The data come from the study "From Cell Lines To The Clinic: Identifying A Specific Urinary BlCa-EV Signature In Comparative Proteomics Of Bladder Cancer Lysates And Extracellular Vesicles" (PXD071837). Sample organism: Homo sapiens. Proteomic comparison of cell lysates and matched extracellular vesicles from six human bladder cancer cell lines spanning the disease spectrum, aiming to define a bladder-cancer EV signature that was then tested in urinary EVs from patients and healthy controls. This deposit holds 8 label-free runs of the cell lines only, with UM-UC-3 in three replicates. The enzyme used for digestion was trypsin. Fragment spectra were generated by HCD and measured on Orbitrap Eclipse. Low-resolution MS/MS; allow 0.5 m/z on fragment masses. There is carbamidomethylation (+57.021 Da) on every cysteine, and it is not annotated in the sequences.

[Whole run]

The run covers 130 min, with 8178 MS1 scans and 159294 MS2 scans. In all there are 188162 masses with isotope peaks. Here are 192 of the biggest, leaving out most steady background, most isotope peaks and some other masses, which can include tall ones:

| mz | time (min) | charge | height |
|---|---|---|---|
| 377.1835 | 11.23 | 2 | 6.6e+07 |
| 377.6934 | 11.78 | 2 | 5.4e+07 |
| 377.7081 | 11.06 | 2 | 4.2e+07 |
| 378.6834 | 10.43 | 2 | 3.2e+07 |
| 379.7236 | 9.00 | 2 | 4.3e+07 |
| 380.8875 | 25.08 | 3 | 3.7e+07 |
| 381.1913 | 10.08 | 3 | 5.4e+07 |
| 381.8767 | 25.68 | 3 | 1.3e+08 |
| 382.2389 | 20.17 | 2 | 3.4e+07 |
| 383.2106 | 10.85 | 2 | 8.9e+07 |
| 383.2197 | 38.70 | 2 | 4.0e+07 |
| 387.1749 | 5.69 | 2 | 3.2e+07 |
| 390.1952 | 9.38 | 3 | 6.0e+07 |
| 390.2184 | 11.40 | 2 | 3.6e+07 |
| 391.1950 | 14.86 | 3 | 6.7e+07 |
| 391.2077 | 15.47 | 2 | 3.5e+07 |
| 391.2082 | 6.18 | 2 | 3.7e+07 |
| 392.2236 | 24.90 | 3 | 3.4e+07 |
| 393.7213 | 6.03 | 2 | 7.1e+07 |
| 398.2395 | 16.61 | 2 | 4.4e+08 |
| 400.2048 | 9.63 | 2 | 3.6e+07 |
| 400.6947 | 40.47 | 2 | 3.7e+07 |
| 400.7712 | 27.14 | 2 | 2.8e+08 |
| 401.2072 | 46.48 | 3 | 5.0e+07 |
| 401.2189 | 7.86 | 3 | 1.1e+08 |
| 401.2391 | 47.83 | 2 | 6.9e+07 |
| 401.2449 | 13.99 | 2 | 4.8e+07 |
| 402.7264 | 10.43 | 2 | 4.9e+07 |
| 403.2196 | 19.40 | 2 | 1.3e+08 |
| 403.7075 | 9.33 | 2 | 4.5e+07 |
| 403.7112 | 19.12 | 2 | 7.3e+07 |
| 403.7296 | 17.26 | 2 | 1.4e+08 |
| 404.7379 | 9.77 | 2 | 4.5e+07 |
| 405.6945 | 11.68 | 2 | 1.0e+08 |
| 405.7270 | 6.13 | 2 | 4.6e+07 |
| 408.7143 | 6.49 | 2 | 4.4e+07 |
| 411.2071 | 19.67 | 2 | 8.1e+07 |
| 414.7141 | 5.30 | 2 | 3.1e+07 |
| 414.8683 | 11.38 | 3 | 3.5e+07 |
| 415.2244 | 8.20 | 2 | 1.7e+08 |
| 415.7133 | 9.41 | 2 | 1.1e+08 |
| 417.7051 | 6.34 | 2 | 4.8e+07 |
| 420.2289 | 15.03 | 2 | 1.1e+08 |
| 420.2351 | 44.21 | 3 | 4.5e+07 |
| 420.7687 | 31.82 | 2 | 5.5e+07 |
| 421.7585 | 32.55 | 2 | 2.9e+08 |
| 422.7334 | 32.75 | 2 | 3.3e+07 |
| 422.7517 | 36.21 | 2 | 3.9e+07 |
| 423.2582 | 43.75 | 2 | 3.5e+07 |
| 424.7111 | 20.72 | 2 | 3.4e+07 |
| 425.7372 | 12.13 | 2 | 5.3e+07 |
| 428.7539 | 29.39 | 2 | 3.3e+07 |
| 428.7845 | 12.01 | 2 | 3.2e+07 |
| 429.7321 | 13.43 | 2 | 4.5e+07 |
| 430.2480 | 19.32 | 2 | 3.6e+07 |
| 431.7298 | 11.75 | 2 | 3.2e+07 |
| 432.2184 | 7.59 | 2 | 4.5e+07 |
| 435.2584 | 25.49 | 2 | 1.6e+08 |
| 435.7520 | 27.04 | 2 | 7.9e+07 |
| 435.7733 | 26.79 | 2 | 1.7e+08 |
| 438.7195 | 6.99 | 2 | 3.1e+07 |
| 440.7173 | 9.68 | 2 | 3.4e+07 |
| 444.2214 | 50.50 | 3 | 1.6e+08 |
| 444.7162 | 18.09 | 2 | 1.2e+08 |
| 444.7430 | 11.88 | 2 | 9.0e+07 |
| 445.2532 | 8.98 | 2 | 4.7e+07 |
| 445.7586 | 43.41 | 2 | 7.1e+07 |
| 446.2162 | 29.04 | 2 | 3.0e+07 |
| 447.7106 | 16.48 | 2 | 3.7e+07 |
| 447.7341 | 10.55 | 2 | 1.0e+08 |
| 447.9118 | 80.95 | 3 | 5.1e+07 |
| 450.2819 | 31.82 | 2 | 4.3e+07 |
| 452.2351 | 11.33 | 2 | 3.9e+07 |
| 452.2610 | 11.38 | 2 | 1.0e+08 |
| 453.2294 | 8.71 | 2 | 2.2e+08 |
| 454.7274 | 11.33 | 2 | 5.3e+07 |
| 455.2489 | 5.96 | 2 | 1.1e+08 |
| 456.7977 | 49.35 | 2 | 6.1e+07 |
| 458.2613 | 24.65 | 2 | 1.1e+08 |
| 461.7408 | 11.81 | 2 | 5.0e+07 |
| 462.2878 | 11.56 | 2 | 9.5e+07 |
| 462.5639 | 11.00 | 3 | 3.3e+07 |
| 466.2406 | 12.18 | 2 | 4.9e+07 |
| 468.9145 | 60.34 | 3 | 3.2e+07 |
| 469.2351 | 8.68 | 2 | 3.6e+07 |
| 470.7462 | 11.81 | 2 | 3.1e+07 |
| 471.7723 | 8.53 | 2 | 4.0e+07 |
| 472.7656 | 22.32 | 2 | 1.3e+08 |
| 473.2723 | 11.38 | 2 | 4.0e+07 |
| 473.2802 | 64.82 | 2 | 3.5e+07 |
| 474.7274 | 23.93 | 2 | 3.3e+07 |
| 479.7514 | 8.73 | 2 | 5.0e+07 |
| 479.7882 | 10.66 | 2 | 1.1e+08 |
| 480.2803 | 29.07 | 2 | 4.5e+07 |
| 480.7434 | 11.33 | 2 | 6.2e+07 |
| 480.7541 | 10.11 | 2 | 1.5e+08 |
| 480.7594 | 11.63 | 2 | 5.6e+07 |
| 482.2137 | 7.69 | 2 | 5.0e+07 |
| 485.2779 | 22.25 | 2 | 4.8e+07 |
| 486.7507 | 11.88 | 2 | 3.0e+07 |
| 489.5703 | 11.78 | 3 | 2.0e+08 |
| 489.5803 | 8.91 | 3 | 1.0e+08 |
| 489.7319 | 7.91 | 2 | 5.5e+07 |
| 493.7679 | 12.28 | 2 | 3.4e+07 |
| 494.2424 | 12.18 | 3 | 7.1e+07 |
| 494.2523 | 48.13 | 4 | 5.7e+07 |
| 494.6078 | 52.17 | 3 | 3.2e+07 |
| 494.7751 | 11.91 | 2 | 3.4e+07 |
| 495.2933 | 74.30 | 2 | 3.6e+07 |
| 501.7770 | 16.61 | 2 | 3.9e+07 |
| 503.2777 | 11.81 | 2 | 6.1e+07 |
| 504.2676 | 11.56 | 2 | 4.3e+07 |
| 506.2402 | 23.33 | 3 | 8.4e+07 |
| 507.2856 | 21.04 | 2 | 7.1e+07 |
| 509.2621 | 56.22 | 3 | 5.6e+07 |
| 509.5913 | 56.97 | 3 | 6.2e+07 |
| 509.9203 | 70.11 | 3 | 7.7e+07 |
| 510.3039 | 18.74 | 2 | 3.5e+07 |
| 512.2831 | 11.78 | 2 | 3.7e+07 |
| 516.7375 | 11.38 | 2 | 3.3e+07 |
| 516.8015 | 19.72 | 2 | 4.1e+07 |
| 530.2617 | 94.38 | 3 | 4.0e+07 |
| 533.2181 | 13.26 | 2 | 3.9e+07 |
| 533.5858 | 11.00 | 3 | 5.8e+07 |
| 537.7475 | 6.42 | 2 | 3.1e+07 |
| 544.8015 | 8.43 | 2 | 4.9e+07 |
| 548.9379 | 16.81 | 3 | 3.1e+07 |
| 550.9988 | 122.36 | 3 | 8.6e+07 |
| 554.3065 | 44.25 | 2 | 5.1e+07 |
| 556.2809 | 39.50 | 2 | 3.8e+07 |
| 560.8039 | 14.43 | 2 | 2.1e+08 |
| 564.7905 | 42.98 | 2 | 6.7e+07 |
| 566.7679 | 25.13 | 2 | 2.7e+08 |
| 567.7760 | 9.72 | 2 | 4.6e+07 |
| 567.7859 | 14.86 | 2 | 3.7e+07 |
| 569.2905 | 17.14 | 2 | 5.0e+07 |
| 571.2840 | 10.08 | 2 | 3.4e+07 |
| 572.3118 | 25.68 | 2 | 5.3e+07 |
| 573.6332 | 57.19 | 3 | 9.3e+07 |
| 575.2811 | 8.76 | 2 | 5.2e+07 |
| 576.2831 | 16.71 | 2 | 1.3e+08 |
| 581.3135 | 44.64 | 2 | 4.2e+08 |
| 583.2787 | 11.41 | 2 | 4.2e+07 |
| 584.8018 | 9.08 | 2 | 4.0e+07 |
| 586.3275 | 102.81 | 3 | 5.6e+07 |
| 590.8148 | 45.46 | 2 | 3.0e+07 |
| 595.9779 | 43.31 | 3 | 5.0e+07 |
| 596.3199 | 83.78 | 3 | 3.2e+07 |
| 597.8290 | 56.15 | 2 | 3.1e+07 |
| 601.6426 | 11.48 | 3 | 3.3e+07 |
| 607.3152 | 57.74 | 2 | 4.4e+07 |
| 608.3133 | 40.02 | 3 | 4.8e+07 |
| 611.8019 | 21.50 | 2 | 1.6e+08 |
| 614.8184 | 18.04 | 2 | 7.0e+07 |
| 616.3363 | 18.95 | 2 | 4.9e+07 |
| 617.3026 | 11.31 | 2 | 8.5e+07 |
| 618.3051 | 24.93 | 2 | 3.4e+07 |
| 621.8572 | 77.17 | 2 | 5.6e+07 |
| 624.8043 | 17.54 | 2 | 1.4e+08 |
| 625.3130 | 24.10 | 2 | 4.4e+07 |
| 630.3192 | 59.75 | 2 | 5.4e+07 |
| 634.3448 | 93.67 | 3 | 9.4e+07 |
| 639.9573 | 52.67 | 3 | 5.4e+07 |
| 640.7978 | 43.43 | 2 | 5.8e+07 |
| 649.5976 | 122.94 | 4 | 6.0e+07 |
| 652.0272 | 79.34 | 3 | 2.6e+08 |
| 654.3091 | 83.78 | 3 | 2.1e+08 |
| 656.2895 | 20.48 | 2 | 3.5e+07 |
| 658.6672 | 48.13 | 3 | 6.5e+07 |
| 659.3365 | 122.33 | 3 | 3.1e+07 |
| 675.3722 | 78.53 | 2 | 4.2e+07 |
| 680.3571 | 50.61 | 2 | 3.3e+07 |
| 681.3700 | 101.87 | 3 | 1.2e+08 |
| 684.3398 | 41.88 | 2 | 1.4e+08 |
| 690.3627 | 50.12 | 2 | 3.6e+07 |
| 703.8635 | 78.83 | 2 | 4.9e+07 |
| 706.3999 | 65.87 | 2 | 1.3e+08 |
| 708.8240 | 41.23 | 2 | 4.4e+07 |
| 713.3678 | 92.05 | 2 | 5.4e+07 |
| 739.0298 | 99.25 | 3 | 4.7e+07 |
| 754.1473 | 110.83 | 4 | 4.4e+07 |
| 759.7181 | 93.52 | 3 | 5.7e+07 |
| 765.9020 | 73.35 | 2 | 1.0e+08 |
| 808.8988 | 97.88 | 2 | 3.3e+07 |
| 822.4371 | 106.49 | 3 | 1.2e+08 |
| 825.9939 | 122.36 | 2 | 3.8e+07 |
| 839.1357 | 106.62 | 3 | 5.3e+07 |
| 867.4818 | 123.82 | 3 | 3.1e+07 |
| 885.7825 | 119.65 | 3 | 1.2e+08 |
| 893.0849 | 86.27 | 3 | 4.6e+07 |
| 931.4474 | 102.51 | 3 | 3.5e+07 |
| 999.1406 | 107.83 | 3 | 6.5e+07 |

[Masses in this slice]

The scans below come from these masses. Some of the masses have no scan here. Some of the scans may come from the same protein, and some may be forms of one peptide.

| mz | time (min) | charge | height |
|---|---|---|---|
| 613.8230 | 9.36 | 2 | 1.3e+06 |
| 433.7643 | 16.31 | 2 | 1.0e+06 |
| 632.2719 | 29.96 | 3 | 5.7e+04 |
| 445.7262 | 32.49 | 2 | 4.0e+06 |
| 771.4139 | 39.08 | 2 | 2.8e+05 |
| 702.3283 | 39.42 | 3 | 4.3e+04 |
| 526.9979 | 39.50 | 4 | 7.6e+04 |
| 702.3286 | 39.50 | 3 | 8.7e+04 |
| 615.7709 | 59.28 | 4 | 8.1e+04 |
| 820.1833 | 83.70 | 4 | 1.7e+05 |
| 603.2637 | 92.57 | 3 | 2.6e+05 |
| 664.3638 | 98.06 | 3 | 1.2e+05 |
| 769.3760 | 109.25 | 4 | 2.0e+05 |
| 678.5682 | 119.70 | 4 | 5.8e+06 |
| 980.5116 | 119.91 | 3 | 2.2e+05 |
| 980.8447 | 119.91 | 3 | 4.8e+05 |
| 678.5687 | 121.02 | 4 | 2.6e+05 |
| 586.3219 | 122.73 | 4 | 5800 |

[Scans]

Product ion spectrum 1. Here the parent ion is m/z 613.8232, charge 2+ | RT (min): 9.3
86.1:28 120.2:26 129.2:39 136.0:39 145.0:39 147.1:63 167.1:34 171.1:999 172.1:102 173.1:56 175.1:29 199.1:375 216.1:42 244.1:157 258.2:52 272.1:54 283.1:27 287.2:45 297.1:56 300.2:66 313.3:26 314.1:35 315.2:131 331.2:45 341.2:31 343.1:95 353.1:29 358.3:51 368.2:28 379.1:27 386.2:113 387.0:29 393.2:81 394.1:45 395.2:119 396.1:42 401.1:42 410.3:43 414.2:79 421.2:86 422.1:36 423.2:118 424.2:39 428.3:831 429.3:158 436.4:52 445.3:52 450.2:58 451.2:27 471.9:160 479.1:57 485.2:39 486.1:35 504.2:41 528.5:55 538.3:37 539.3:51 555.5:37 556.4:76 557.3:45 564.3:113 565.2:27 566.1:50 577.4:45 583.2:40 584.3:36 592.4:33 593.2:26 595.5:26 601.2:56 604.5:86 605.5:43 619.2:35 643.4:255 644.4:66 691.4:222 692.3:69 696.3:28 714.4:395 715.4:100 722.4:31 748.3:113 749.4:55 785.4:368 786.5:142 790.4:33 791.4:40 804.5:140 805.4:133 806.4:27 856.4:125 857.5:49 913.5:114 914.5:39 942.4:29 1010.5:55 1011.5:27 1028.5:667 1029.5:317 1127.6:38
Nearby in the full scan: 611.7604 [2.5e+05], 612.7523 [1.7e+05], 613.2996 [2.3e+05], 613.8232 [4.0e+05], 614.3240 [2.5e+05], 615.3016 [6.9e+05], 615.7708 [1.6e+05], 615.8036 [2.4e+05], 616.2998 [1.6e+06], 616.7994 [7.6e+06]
Fragment assignments:
* 129.2 = y1-H2O
* 147.1 = y1
* 171.1 = a2
* 199.1 = b2
* 297.1 = b3-NH3
* 331.2 = y3
* 393.2 = y8++
* 410.3 = y4-H2O
* 414.2 = a5
* 428.3 = y4
* 429.3 = y4 M+1
* 485.2 = a6
* 538.3 = y5-H2O
* 539.3 = y5-NH3
* 556.4 = y5
* 564.3 = y12++
* 643.4 = y6
* 644.4 = y6 M+1
* 696.3 = y7-H2O
* 714.4 = y7
* 715.4 = y7 M+1
* 785.4 = y8
* 786.5 = y8 M+1
* 856.4 = y9
* 857.5 = y9 M+1
* 913.5 = y10
* 914.5 = y10 M+1
* 1010.5 = y11-H2O
* 1028.5 = y11
* 1029.5 = y11 M+1
* 1127.6 = y12
Candidates, best first:
#1 VVN[Deamidated]GAAASQPPSK (prob. 99%)
From: Splicing factor 3B subunit 1 (SF3B1, O75533)

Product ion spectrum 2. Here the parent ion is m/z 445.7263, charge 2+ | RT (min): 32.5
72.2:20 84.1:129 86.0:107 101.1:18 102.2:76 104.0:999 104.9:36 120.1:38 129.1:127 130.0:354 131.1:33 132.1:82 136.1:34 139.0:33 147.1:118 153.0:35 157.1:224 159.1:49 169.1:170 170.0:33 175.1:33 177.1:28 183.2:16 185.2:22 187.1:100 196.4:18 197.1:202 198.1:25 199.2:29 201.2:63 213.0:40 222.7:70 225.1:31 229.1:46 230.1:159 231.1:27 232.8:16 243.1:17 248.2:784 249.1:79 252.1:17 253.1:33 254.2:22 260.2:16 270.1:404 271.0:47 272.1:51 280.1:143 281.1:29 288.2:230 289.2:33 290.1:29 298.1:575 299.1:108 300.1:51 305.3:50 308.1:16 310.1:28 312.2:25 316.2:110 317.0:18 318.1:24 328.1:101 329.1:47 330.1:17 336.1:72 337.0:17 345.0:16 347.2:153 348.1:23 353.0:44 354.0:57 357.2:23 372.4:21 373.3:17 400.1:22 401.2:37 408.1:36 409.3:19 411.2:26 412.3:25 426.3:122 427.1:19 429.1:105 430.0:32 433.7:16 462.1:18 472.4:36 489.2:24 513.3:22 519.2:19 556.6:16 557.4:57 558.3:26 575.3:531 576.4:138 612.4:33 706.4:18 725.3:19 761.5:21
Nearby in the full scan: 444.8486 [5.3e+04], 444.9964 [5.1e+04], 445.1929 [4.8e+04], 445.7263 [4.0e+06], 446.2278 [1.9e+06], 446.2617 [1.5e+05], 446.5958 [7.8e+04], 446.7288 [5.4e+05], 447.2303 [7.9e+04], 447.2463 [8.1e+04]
Fragment assignments:
* 102.2 = a1
* 104.0 = imm(M)
* 129.1 = y1-H2O
* 147.1 = y1
* 159.1 = imm(W)
* 230.1 = y2-H2O
* 248.2 = y2
* 288.2 = a2
* 298.1 = b2-H2O
* 316.2 = b2
* 347.2 = y3
* 426.3 = y4-H2O
* 427.1 = y4-H2O M+1
* 429.1 = b3-H2O
* 430.0 = b3-H2O M+1
* 557.4 = y5-H2O
* 575.3 = y5
* 576.4 = y5 M+1
* 761.5 = y6
Candidates, best first:
#1 EWMPVTK (prob. 95%)
From: Small ribosomal subunit protein uS5 (RPS2, P15880)

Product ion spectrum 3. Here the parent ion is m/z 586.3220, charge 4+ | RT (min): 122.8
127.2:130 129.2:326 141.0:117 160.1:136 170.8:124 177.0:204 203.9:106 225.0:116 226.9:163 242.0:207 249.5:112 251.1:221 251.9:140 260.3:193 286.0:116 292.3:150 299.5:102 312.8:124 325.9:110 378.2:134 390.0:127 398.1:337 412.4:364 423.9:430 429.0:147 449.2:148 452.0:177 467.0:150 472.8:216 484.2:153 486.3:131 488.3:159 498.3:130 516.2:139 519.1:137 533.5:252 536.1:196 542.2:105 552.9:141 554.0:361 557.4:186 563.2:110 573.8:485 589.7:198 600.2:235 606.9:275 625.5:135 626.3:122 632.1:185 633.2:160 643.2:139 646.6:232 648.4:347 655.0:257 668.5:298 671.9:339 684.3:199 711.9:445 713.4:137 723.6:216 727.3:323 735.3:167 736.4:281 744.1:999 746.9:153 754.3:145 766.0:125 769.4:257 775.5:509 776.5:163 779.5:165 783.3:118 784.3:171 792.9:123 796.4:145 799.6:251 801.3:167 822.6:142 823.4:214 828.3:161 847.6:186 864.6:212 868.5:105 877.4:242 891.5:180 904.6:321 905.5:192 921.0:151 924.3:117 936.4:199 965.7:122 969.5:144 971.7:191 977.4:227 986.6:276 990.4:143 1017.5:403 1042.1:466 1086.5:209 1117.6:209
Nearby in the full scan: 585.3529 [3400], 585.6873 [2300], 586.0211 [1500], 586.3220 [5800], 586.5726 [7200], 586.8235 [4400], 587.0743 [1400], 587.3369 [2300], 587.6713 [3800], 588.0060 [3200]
Fragment assignments:
* 129.2 = y1-H2O
* 260.3 = y2
* 412.4 = b7++
* 533.5 = y5
* 573.8 = y10++
* 646.6 = y6
* 744.1 = y19+++
* 775.5 = y7
* 776.5 = y7 M+1
* 823.4 = b7
* 904.6 = y8
* 1017.5 = y9
* 1042.1 = b18++
Candidates, best first:
#1 LPDIREVLTCKIEELGSELK (prob. 99%)
From: DNA polymerase alpha subunit B (POLA2, Q14181)

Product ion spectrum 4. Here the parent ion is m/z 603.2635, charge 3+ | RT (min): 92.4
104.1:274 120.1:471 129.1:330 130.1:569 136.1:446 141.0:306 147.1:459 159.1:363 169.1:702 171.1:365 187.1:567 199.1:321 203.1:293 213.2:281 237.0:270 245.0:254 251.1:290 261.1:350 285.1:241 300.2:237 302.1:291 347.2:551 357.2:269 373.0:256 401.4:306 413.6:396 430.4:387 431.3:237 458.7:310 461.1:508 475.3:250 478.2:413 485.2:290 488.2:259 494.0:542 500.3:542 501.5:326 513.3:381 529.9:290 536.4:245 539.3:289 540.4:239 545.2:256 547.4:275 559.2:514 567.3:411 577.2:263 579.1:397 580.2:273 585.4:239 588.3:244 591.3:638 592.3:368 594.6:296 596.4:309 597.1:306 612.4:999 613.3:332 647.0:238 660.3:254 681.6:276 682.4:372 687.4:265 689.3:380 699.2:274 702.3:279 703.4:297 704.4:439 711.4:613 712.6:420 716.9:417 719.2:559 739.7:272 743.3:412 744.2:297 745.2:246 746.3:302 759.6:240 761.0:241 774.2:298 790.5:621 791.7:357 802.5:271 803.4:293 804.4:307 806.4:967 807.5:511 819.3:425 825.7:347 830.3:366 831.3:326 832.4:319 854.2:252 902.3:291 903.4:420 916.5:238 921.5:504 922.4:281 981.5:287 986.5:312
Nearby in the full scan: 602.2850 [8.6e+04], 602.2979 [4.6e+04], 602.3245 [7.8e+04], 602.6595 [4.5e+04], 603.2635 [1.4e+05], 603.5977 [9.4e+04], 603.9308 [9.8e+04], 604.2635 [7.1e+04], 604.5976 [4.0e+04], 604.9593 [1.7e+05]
Fragment assignments:
* 104.1 = imm(M)
* 203.1 = b2
* 300.2 = b3-NH3
* 357.2 = y3-H2O or b4-NH3
* 488.2 = b6
* 545.2 = b7
* 588.3 = b17++
* 689.3 = y19++
* 699.2 = b10-NH3
* 746.3 = y21++
* 761.0 = b22++
* 803.4 = b11 or y22++
* 804.4 = y10
Candidates, best first:
#1 MANGGGGGGGSSGGGGGGGGSSLR (prob. 90%)
From: Calcium-activated potassium channel subunit alpha-1 (KCNMA1, Q12791)

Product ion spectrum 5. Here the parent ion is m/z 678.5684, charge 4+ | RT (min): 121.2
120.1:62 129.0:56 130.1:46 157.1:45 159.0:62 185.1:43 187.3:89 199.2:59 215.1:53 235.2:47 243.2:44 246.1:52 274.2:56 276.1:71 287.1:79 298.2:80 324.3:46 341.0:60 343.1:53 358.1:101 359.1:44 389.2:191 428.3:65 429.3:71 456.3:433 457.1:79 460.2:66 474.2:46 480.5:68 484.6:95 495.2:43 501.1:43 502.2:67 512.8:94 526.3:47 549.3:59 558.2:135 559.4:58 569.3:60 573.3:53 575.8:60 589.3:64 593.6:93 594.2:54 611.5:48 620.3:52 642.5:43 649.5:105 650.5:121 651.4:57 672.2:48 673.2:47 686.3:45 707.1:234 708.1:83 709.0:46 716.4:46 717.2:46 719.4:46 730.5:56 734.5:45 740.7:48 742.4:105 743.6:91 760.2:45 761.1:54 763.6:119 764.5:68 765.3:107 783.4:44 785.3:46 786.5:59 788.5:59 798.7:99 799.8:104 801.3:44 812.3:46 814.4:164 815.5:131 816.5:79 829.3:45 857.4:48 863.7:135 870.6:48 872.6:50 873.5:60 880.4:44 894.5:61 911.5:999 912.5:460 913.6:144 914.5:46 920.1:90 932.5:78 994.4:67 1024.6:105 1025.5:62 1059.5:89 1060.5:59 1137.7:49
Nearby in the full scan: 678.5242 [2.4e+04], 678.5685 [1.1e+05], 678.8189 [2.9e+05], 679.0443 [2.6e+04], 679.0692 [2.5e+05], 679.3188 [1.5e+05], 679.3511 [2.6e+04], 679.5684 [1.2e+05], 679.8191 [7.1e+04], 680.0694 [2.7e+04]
Fragment assignments:
* 120.1 = imm(F)
* 185.1 = b2-H2O
* 558.2 = b10++
* 593.6 = y11++
* 650.5 = y12++ or b12++
* 707.1 = y13++ or b13++
* 765.3 = y7
* 798.7 = y15++
* 894.5 = y8-H2O
* 920.1 = y17-H2O++
* 1024.6 = b19++
Candidates, best first:
#1 SDESAMSFYPPSLNDASFTLIGFSK (prob. 90%)
From: Mitochondrial protein C2orf69 (C2orf69, Q8N8R5)

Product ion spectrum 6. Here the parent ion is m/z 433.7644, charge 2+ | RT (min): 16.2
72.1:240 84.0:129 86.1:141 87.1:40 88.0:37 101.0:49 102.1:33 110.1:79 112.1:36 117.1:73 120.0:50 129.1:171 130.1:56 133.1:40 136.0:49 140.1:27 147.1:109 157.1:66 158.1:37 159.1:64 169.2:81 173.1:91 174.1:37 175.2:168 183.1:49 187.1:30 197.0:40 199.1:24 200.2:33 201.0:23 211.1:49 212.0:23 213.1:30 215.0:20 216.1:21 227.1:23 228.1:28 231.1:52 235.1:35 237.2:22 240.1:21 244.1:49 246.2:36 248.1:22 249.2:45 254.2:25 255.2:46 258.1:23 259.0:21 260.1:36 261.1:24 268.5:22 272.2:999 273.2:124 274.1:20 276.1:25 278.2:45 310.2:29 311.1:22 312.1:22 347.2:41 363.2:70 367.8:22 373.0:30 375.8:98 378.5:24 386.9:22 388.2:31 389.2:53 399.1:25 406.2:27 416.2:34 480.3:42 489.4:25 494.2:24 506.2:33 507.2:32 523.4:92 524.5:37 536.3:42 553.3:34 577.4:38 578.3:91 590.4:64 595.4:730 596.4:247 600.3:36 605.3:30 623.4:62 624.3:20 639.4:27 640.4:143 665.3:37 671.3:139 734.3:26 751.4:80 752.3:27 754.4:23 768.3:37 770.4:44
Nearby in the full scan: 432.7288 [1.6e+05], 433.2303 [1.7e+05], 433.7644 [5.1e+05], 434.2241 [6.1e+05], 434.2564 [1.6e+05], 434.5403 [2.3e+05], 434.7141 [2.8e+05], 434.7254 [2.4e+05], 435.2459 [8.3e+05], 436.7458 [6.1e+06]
Fragment assignments:
* 86.1 = imm(L/I)
* 129.1 = a1
* 175.2 = y1
* 237.2 = b2-NH3
* 272.2 = y2
* 480.3 = b4
* 577.4 = b5-H2O
* 578.3 = b5-NH3
* 595.4 = b5
* 596.4 = b5 M+1
Candidates, best first:
#1 RPLLDPR (prob. 60%)

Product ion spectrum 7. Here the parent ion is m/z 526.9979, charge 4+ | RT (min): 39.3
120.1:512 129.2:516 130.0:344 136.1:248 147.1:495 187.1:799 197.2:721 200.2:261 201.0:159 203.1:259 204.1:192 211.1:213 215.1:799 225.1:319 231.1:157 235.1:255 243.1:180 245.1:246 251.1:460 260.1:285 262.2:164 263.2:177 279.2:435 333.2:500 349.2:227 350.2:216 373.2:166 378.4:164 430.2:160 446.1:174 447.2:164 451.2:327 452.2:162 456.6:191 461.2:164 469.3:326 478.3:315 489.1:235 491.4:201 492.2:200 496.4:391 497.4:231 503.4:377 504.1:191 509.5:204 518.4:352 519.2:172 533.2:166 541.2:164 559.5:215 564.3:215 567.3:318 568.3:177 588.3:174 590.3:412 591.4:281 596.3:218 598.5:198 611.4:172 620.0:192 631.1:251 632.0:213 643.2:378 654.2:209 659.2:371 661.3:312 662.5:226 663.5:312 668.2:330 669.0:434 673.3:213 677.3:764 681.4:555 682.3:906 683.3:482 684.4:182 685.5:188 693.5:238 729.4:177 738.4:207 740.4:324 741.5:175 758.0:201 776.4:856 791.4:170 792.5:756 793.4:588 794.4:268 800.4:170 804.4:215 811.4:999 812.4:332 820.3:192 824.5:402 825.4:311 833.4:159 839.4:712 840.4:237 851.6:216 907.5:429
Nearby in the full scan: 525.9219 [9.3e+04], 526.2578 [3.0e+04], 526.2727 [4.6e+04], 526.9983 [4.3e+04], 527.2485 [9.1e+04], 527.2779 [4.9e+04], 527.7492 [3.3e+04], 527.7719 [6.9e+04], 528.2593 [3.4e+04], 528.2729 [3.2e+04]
Fragment assignments:
* 120.1 = imm(F)
* 129.2 = b2 or y1-H2O
* 136.1 = imm(Y)
* 147.1 = y1
* 245.1 = y2-NH3
* 262.2 = y2
* 349.2 = y3
* 373.2 = b4
* 461.2 = y4-NH3
* 478.3 = y4
* 659.2 = y11++
* 758.0 = b13++
* 833.4 = y7
Candidates, best first:
#1 AGEDPYRQHAFNQLESDK (prob. 90%)
From: Polypeptide N-acetylgalactosaminyltransferase 16 (GALNT16, Q8N428)

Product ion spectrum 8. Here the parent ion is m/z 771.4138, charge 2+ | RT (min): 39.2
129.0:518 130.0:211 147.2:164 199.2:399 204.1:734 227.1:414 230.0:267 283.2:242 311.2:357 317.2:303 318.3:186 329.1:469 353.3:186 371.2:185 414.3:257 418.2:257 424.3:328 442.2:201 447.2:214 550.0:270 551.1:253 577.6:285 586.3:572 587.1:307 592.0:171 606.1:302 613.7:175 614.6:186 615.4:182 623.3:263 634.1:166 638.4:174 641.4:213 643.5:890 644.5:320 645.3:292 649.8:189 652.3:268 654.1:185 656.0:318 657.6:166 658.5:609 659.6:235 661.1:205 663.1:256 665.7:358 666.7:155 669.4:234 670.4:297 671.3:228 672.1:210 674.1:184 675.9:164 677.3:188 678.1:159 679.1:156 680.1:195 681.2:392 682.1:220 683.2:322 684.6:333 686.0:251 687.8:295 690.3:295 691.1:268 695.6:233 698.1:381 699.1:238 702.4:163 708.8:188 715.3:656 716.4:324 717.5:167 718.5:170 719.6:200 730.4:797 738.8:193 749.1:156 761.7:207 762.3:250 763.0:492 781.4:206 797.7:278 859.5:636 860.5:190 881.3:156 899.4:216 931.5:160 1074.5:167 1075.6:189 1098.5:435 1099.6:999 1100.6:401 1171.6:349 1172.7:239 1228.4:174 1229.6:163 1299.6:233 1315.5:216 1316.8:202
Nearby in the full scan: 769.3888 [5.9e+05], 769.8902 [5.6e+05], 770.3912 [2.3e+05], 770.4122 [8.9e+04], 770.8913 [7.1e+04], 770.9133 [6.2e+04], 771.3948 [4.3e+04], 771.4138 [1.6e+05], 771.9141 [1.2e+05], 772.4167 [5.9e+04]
Fragment assignments:
* 129.0 = y1-H2O
* 147.2 = y1
* 199.2 = a2
* 204.1 = y2
* 227.1 = b2
* 317.2 = y3
* 371.2 = b4
* 418.2 = y4
* 586.3 = y11++
* 643.5 = y6
* 644.5 = y6 M+1
* 658.5 = y13++
* 683.2 = b7
* 730.4 = y7
* 762.3 = prec-H2O++
* 859.5 = y8
* 860.5 = y8 M+1
* 881.3 = b9-H2O
* 899.4 = b9
* 1074.5 = y10
* 1171.6 = y11
* 1172.7 = y11 M+1
* 1315.5 = y13
Candidates, best first:
#1 LLSGPSQESPQTLGK (prob. 99%)
From: DNA-binding protein REPIN1 (REPIN1, Q9BWE0)

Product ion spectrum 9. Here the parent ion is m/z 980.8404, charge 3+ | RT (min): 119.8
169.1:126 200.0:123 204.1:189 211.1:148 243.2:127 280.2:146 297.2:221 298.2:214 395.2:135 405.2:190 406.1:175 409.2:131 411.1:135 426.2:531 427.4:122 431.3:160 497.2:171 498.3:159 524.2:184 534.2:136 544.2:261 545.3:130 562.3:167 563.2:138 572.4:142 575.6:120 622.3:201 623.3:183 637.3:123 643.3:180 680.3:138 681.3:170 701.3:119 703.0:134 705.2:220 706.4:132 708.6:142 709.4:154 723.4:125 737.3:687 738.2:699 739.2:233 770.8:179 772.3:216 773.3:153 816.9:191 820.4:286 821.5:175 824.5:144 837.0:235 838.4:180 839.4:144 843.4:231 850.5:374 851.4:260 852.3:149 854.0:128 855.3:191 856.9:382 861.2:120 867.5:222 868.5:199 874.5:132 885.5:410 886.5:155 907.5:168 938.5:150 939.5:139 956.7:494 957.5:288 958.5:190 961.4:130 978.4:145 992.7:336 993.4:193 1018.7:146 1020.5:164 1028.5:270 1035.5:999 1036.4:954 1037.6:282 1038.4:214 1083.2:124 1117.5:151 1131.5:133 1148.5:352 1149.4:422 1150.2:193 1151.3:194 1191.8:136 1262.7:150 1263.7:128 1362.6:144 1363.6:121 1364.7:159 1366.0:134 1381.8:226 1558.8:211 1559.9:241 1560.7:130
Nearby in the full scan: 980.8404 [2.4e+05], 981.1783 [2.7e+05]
Fragment assignments:
* 204.1 = y2
* 243.2 = b2
* 426.2 = y8++
* 562.3 = b5
* 681.3 = y6
* 738.2 = y7
* 739.2 = y7 M+1
* 851.4 = y8
* 852.3 = y8 M+1
* 867.5 = b8-H2O
* 885.5 = b8
* 886.5 = b8 M+1
* 956.7 = b9
* 957.5 = b9 M+1
* 992.7 = y19++
* 1028.5 = y20++
* 1036.4 = y10
* 1037.6 = y10 M+1
* 1149.4 = y11
* 1150.2 = y11 M+1
* 1262.7 = y12
* 1263.7 = y12 M+1
* 1364.7 = b13-NH3
* 1381.8 = b13
* 1559.9 = y15 or b15-H2O
Candidates, best first:
#1 IEAFTPLLAPAQEPVTLLGQIGCDSN[Deamidated]GK (prob. 85%)
#2 IEAFTPLLAPAQEPVTLLGQ[Deamidated]IGCDSNGK (prob. 5%)
From: DNA polymerase alpha subunit B (POLA2, Q14181)

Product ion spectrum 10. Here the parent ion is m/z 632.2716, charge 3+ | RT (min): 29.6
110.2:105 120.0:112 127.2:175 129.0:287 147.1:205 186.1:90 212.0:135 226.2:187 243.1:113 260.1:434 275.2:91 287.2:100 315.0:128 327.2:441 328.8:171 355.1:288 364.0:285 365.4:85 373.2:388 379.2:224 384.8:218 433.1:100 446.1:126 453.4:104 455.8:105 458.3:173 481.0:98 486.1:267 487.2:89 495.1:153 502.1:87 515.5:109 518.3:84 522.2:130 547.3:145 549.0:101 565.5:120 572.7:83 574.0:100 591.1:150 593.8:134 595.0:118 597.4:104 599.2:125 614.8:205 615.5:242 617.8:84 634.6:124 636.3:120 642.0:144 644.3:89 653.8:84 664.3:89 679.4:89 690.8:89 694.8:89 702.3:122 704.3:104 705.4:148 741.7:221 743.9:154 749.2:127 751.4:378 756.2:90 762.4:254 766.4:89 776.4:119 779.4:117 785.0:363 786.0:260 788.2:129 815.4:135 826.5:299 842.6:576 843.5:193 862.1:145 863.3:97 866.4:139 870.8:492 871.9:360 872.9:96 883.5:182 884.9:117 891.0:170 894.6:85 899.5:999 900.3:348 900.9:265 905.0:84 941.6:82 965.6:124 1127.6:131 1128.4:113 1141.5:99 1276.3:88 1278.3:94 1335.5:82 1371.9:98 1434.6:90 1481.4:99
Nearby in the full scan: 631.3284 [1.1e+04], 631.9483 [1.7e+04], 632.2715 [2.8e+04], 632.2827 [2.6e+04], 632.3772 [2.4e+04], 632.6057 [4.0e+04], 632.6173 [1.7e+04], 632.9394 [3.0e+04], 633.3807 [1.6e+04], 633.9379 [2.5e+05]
Fragment assignments:
* 120.0 = imm(F)
* 127.2 = a2
* 147.1 = y1
* 212.0 = b3
* 327.2 = b4
* 364.0 = y3
* 384.8 = b8++
* 766.4 = b14++
* 785.0 = y13++
* 842.6 = y14++
* 870.8 = y15++
* 883.5 = y7
* 899.5 = y16++
* 1127.6 = y9
* 1128.4 = y9 M+1
Candidates, best first:
#1 PGGDAVDRPFQCACCGK (prob. 99%)
From: DNA-binding protein REPIN1 (REPIN1, Q9BWE0)

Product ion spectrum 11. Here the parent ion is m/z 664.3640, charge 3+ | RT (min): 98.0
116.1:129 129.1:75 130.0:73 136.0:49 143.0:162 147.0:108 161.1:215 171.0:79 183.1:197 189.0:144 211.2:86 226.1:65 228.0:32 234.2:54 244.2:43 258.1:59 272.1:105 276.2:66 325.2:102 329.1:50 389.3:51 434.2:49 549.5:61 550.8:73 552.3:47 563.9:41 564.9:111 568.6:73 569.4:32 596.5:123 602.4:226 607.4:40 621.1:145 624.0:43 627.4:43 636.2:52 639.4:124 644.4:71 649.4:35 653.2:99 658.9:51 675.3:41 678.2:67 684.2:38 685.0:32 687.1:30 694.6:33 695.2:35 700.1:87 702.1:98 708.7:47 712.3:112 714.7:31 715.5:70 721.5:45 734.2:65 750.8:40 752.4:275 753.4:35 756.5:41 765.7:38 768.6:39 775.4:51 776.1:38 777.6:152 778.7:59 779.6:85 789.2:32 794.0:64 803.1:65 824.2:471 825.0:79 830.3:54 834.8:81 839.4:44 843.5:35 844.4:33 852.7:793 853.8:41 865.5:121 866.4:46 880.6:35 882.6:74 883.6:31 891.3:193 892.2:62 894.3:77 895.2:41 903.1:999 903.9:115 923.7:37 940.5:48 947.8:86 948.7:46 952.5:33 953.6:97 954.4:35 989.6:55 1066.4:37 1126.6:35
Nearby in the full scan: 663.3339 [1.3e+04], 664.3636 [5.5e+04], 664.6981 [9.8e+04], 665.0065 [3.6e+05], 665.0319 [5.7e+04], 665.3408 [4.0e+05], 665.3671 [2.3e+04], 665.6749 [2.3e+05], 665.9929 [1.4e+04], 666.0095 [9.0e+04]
Fragment assignments:
* 147.0 = y1
* 183.1 = a2
* 211.2 = b2
* 234.2 = y2
* 325.2 = b3
* 434.2 = y4
* 563.9 = y10++
* 715.5 = y7
* 752.4 = b8
* 753.4 = b8 M+1
* 777.6 = y15++
* 779.6 = b15++
* 865.5 = b9
* 866.4 = b9 M+1
* 891.3 = y17++
* 947.8 = y18++
* 989.6 = y9
* 1126.6 = y10
Candidates, best first:
#1 PLNLSVGALHNCPAISLSK (prob. 98%)
From: Zinc finger protein 217 (ZNF217, O75362)

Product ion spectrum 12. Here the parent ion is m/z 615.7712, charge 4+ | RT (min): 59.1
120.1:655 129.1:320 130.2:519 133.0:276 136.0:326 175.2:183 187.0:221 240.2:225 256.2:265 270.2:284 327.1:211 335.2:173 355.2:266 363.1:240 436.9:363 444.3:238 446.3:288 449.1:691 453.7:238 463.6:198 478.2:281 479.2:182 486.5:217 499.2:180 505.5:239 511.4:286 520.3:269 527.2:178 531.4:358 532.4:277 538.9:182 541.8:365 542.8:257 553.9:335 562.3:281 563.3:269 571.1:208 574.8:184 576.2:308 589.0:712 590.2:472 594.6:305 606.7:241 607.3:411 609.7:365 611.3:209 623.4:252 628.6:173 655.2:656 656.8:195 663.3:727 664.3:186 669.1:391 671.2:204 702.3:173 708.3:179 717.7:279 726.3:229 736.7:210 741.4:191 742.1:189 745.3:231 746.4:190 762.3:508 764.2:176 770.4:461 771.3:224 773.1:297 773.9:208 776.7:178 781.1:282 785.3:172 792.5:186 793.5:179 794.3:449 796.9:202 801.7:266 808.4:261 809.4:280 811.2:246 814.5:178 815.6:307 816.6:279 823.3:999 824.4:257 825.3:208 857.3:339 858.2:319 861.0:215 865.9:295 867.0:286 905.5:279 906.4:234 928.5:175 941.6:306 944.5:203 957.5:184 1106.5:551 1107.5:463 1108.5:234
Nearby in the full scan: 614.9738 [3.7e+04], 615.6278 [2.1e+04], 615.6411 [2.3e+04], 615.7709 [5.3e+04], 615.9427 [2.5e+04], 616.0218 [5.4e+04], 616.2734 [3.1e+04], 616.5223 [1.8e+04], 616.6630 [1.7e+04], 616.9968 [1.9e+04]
Fragment assignments:
* 175.2 = y1
* 335.2 = y2
* 449.1 = y3
* 553.9 = y8++
* 562.3 = y4
* 611.3 = prec-H2O++++
* 663.3 = y5
* 664.3 = y5 M+1
* 702.3 = y10++
* 726.3 = b12++
* 823.3 = y6
* 824.4 = y6 M+1
* 944.5 = b8
* 1106.5 = y8
* 1107.5 = y8 M+1
Candidates, best first:
#1 QQTEARDDLHCPWCTLNCR (prob. 99%)
From: Polycomb protein SUZ12 (SUZ12, Q15022)

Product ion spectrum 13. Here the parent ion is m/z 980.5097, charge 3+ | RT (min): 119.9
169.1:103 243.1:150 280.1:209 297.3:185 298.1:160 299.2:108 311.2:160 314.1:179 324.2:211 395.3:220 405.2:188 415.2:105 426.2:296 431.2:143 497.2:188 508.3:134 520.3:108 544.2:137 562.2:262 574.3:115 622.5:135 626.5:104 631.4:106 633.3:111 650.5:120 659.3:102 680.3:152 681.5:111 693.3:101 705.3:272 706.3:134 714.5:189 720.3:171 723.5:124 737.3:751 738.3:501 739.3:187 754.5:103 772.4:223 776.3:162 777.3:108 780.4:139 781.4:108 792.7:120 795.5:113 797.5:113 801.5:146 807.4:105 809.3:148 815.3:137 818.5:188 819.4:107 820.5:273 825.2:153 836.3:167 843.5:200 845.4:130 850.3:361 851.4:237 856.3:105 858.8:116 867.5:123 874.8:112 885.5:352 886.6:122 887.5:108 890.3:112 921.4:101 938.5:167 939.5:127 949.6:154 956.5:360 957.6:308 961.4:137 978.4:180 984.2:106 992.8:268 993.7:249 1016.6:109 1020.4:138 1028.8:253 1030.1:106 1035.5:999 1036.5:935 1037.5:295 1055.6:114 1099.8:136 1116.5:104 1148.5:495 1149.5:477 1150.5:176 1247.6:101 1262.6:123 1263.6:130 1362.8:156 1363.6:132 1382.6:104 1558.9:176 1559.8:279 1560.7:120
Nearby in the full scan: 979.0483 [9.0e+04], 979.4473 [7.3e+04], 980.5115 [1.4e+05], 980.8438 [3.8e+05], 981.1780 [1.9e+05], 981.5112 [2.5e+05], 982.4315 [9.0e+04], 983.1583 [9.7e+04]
Compared with scan 9, the neutral mass is about 0.99 Da lighter. The peaks in common include scan 9's b2, b5, b8, b9 and y19++.
Fragment assignments:
* 243.1 = b2
* 314.1 = b3
* 405.2 = y4
* 520.3 = y5
* 544.2 = b5-H2O
* 562.2 = b5
* 631.4 = y12++ or a6
* 659.3 = b6
* 680.3 = y6
* 720.3 = y7-NH3
* 737.3 = y7
* 772.4 = b7
* 780.4 = y15++ or b15-H2O++
* 850.3 = y8
* 851.4 = y8 M+1
* 867.5 = b8-H2O
* 885.5 = b8
* 886.6 = b8 M+1
* 938.5 = b9-H2O
* 939.5 = b9-H2O M+1
* 956.5 = b9
* 961.4 = y9-NH3
* 978.4 = y9
* 992.8 = y19++
* 1035.5 = y10
* 1148.5 = y11
* 1362.8 = y13
* 1363.6 = y13 M+1
* 1558.9 = y15
Candidates, best first:
#1 IEAFTPLLAPAQEPVTLLGQIGCDSNGK (prob. 99%)
From: DNA polymerase alpha subunit B (POLA2, Q14181)

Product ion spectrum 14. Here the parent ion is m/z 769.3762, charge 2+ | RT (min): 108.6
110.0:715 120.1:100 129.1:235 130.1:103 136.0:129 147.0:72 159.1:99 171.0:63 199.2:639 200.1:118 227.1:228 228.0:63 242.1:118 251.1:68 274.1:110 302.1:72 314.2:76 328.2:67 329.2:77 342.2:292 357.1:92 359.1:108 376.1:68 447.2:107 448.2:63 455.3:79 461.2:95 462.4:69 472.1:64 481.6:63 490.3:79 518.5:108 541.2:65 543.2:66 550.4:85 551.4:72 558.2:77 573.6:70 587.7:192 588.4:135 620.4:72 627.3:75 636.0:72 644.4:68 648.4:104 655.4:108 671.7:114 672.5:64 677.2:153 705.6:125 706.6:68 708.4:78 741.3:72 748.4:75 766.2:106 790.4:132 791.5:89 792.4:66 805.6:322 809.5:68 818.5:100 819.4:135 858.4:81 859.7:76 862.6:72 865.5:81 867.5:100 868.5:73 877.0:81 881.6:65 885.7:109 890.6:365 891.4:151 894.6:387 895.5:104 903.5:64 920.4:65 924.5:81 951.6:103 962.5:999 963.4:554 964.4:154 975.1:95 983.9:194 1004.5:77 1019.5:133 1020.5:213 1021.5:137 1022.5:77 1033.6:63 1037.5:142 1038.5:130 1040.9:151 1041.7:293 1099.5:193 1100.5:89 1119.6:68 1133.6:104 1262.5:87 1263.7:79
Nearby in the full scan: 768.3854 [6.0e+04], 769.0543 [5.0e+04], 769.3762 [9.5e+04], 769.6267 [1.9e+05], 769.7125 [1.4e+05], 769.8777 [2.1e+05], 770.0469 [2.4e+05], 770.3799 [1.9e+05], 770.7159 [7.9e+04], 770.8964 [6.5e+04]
Fragment assignments: nothing assigned
Candidates, best first: not identified

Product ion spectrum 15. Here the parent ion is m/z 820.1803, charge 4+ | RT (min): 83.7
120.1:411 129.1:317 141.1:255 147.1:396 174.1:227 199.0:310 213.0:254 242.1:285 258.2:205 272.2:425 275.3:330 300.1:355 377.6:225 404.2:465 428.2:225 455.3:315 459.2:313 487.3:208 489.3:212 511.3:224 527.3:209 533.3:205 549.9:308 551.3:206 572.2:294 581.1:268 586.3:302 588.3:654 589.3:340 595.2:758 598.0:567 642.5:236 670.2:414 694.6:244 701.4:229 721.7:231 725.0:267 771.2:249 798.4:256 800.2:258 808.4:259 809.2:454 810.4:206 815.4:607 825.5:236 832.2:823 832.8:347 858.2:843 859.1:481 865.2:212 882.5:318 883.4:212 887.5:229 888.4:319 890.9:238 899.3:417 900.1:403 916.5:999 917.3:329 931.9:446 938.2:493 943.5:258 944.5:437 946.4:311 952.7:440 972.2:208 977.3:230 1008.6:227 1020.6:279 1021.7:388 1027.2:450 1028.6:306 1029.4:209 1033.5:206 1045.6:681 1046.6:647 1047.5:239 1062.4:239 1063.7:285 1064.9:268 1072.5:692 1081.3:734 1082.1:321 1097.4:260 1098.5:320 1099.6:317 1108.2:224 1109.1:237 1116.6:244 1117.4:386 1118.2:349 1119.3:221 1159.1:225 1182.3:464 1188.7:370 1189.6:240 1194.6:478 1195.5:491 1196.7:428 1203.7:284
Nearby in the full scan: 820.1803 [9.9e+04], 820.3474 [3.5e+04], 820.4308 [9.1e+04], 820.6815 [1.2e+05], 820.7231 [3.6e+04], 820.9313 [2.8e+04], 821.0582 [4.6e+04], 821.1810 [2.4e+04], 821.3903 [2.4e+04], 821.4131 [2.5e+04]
Fragment assignments:
* 129.1 = y1-H2O or b2++
* 147.1 = y1
* 258.2 = y2-NH3
* 275.3 = y2
* 455.3 = b4
* 459.2 = y4
* 511.3 = b9++
* 588.3 = y5
* 589.3 = y5 M+1
* 701.4 = y6
* 725.0 = y14++
* 798.4 = y7-NH3
* 809.2 = b16++
* 815.4 = y7
* 916.5 = y8
* 917.3 = y8 M+1
* 944.5 = b19++
* 1021.7 = b9
* 1045.6 = y9
* 1108.2 = b23-H2O++
* 1116.6 = y10
* 1117.4 = b23++
* 1203.7 = y11
Candidates, best first:
#1 KKPTPIQLN[Deamidated]PAPDGSAVNGTSSAETNLEALQK (prob. 60%)
#2 KKPTPIQLNPAPDGSAVN[Deamidated]GTSSAETNLEALQK (prob. 15%)
#3 KKPTPIQ[Deamidated]LNPAPDGSAVNGTSSAETNLEALQK (prob. 10%)
From: Dual specificity mitogen-activated protein kinase kinase 1 (MAP2K1, Q02750)

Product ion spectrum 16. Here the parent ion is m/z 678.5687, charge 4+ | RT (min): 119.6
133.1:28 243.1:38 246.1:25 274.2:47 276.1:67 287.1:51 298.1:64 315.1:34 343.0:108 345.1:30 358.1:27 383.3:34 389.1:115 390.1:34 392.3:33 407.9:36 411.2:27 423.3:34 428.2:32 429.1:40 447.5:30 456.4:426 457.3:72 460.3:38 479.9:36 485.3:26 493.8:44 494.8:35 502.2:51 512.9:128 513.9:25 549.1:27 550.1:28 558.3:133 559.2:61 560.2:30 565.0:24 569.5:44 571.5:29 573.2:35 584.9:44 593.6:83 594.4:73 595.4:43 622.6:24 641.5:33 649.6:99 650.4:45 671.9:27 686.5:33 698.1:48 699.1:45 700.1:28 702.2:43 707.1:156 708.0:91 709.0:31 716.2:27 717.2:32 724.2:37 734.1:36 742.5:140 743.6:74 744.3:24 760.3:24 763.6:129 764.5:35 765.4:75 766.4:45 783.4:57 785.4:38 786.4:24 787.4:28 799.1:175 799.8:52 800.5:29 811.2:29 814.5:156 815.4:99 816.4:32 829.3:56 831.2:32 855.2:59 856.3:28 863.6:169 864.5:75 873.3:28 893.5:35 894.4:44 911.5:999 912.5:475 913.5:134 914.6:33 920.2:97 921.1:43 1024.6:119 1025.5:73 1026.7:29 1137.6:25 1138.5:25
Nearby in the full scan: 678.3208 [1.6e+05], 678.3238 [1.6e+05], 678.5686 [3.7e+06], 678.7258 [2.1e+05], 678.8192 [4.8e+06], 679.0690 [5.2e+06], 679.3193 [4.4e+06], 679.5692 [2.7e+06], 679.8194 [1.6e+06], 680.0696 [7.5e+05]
Same precursor as scan 5, but 2 min earlier. The peaks in common include scan 5's b10++, b19++, y7, y11++ and y15++.
Fragment assignments:
* 558.3 = b10++
* 593.6 = y11++
* 707.1 = y13++ or b13++
* 763.6 = b14++
* 765.4 = y7
* 766.4 = y7 M+1
* 799.1 = y15++
* 855.2 = b8
* 856.3 = b8 M+1
* 1024.6 = b19++
Candidates, best first:
#1 SDESAMSFYPPSLNDASFTLIGFSK (prob. 80%)
From: Mitochondrial protein C2orf69 (C2orf69, Q8N8R5), if the peptide is right

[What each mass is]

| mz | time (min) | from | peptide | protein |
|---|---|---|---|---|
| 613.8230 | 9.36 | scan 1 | VVN[Deamidated]GAAASQPPSK | SF3B1 |
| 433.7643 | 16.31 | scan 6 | RPLLDPR (uncertain) | - |
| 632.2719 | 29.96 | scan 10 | PGGDAVDRPFQCACCGK | REPIN1 |
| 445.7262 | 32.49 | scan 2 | EWMPVTK | RPS2 |
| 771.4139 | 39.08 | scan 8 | LLSGPSQESPQTLGK | REPIN1 |
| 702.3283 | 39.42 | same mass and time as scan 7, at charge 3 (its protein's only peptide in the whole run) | AGEDPYRQHAFNQLESDK | GALNT16 (rests on one peptide) |
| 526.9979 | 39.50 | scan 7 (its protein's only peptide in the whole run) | AGEDPYRQHAFNQLESDK | GALNT16 (rests on one peptide) |
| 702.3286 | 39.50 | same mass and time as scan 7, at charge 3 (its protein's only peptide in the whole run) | AGEDPYRQHAFNQLESDK | GALNT16 (rests on one peptide) |
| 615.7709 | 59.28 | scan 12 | QQTEARDDLHCPWCTLNCR | SUZ12 |
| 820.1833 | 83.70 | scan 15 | KKPTPIQLN[Deamidated]PAPDGSAVNGTSSAETNLEALQK (site uncertain) | MAP2K1 |
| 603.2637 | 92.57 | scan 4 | MANGGGGGGGSSGGGGGGGGSSLR | KCNMA1 |
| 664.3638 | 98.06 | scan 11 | PLNLSVGALHNCPAISLSK | ZNF217 |
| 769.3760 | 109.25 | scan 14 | unlabelled | - |
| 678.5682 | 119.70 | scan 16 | SDESAMSFYPPSLNDASFTLIGFSK (uncertain) | C2orf69, if the peptide is right |
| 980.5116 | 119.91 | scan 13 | IEAFTPLLAPAQEPVTLLGQIGCDSNGK | POLA2 |
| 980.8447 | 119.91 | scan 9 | IEAFTPLLAPAQEPVTLLGQIGCDSN[Deamidated]GK (site uncertain) | POLA2 |
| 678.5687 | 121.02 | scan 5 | SDESAMSFYPPSLNDASFTLIGFSK | C2orf69 |
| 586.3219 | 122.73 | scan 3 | LPDIREVLTCKIEELGSELK | POLA2 |

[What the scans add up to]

- Scans 3, 9 and 13: 2 peptides of DNA polymerase alpha subunit B (POLA2, Q14181). These scans cover residues 213-232 and 237-264 of its 598 residues.
- Scans 8 and 10: 2 peptides of DNA-binding protein REPIN1 (REPIN1, Q9BWE0). These scans cover residues 19-33 and 227-243 of its 567 residues.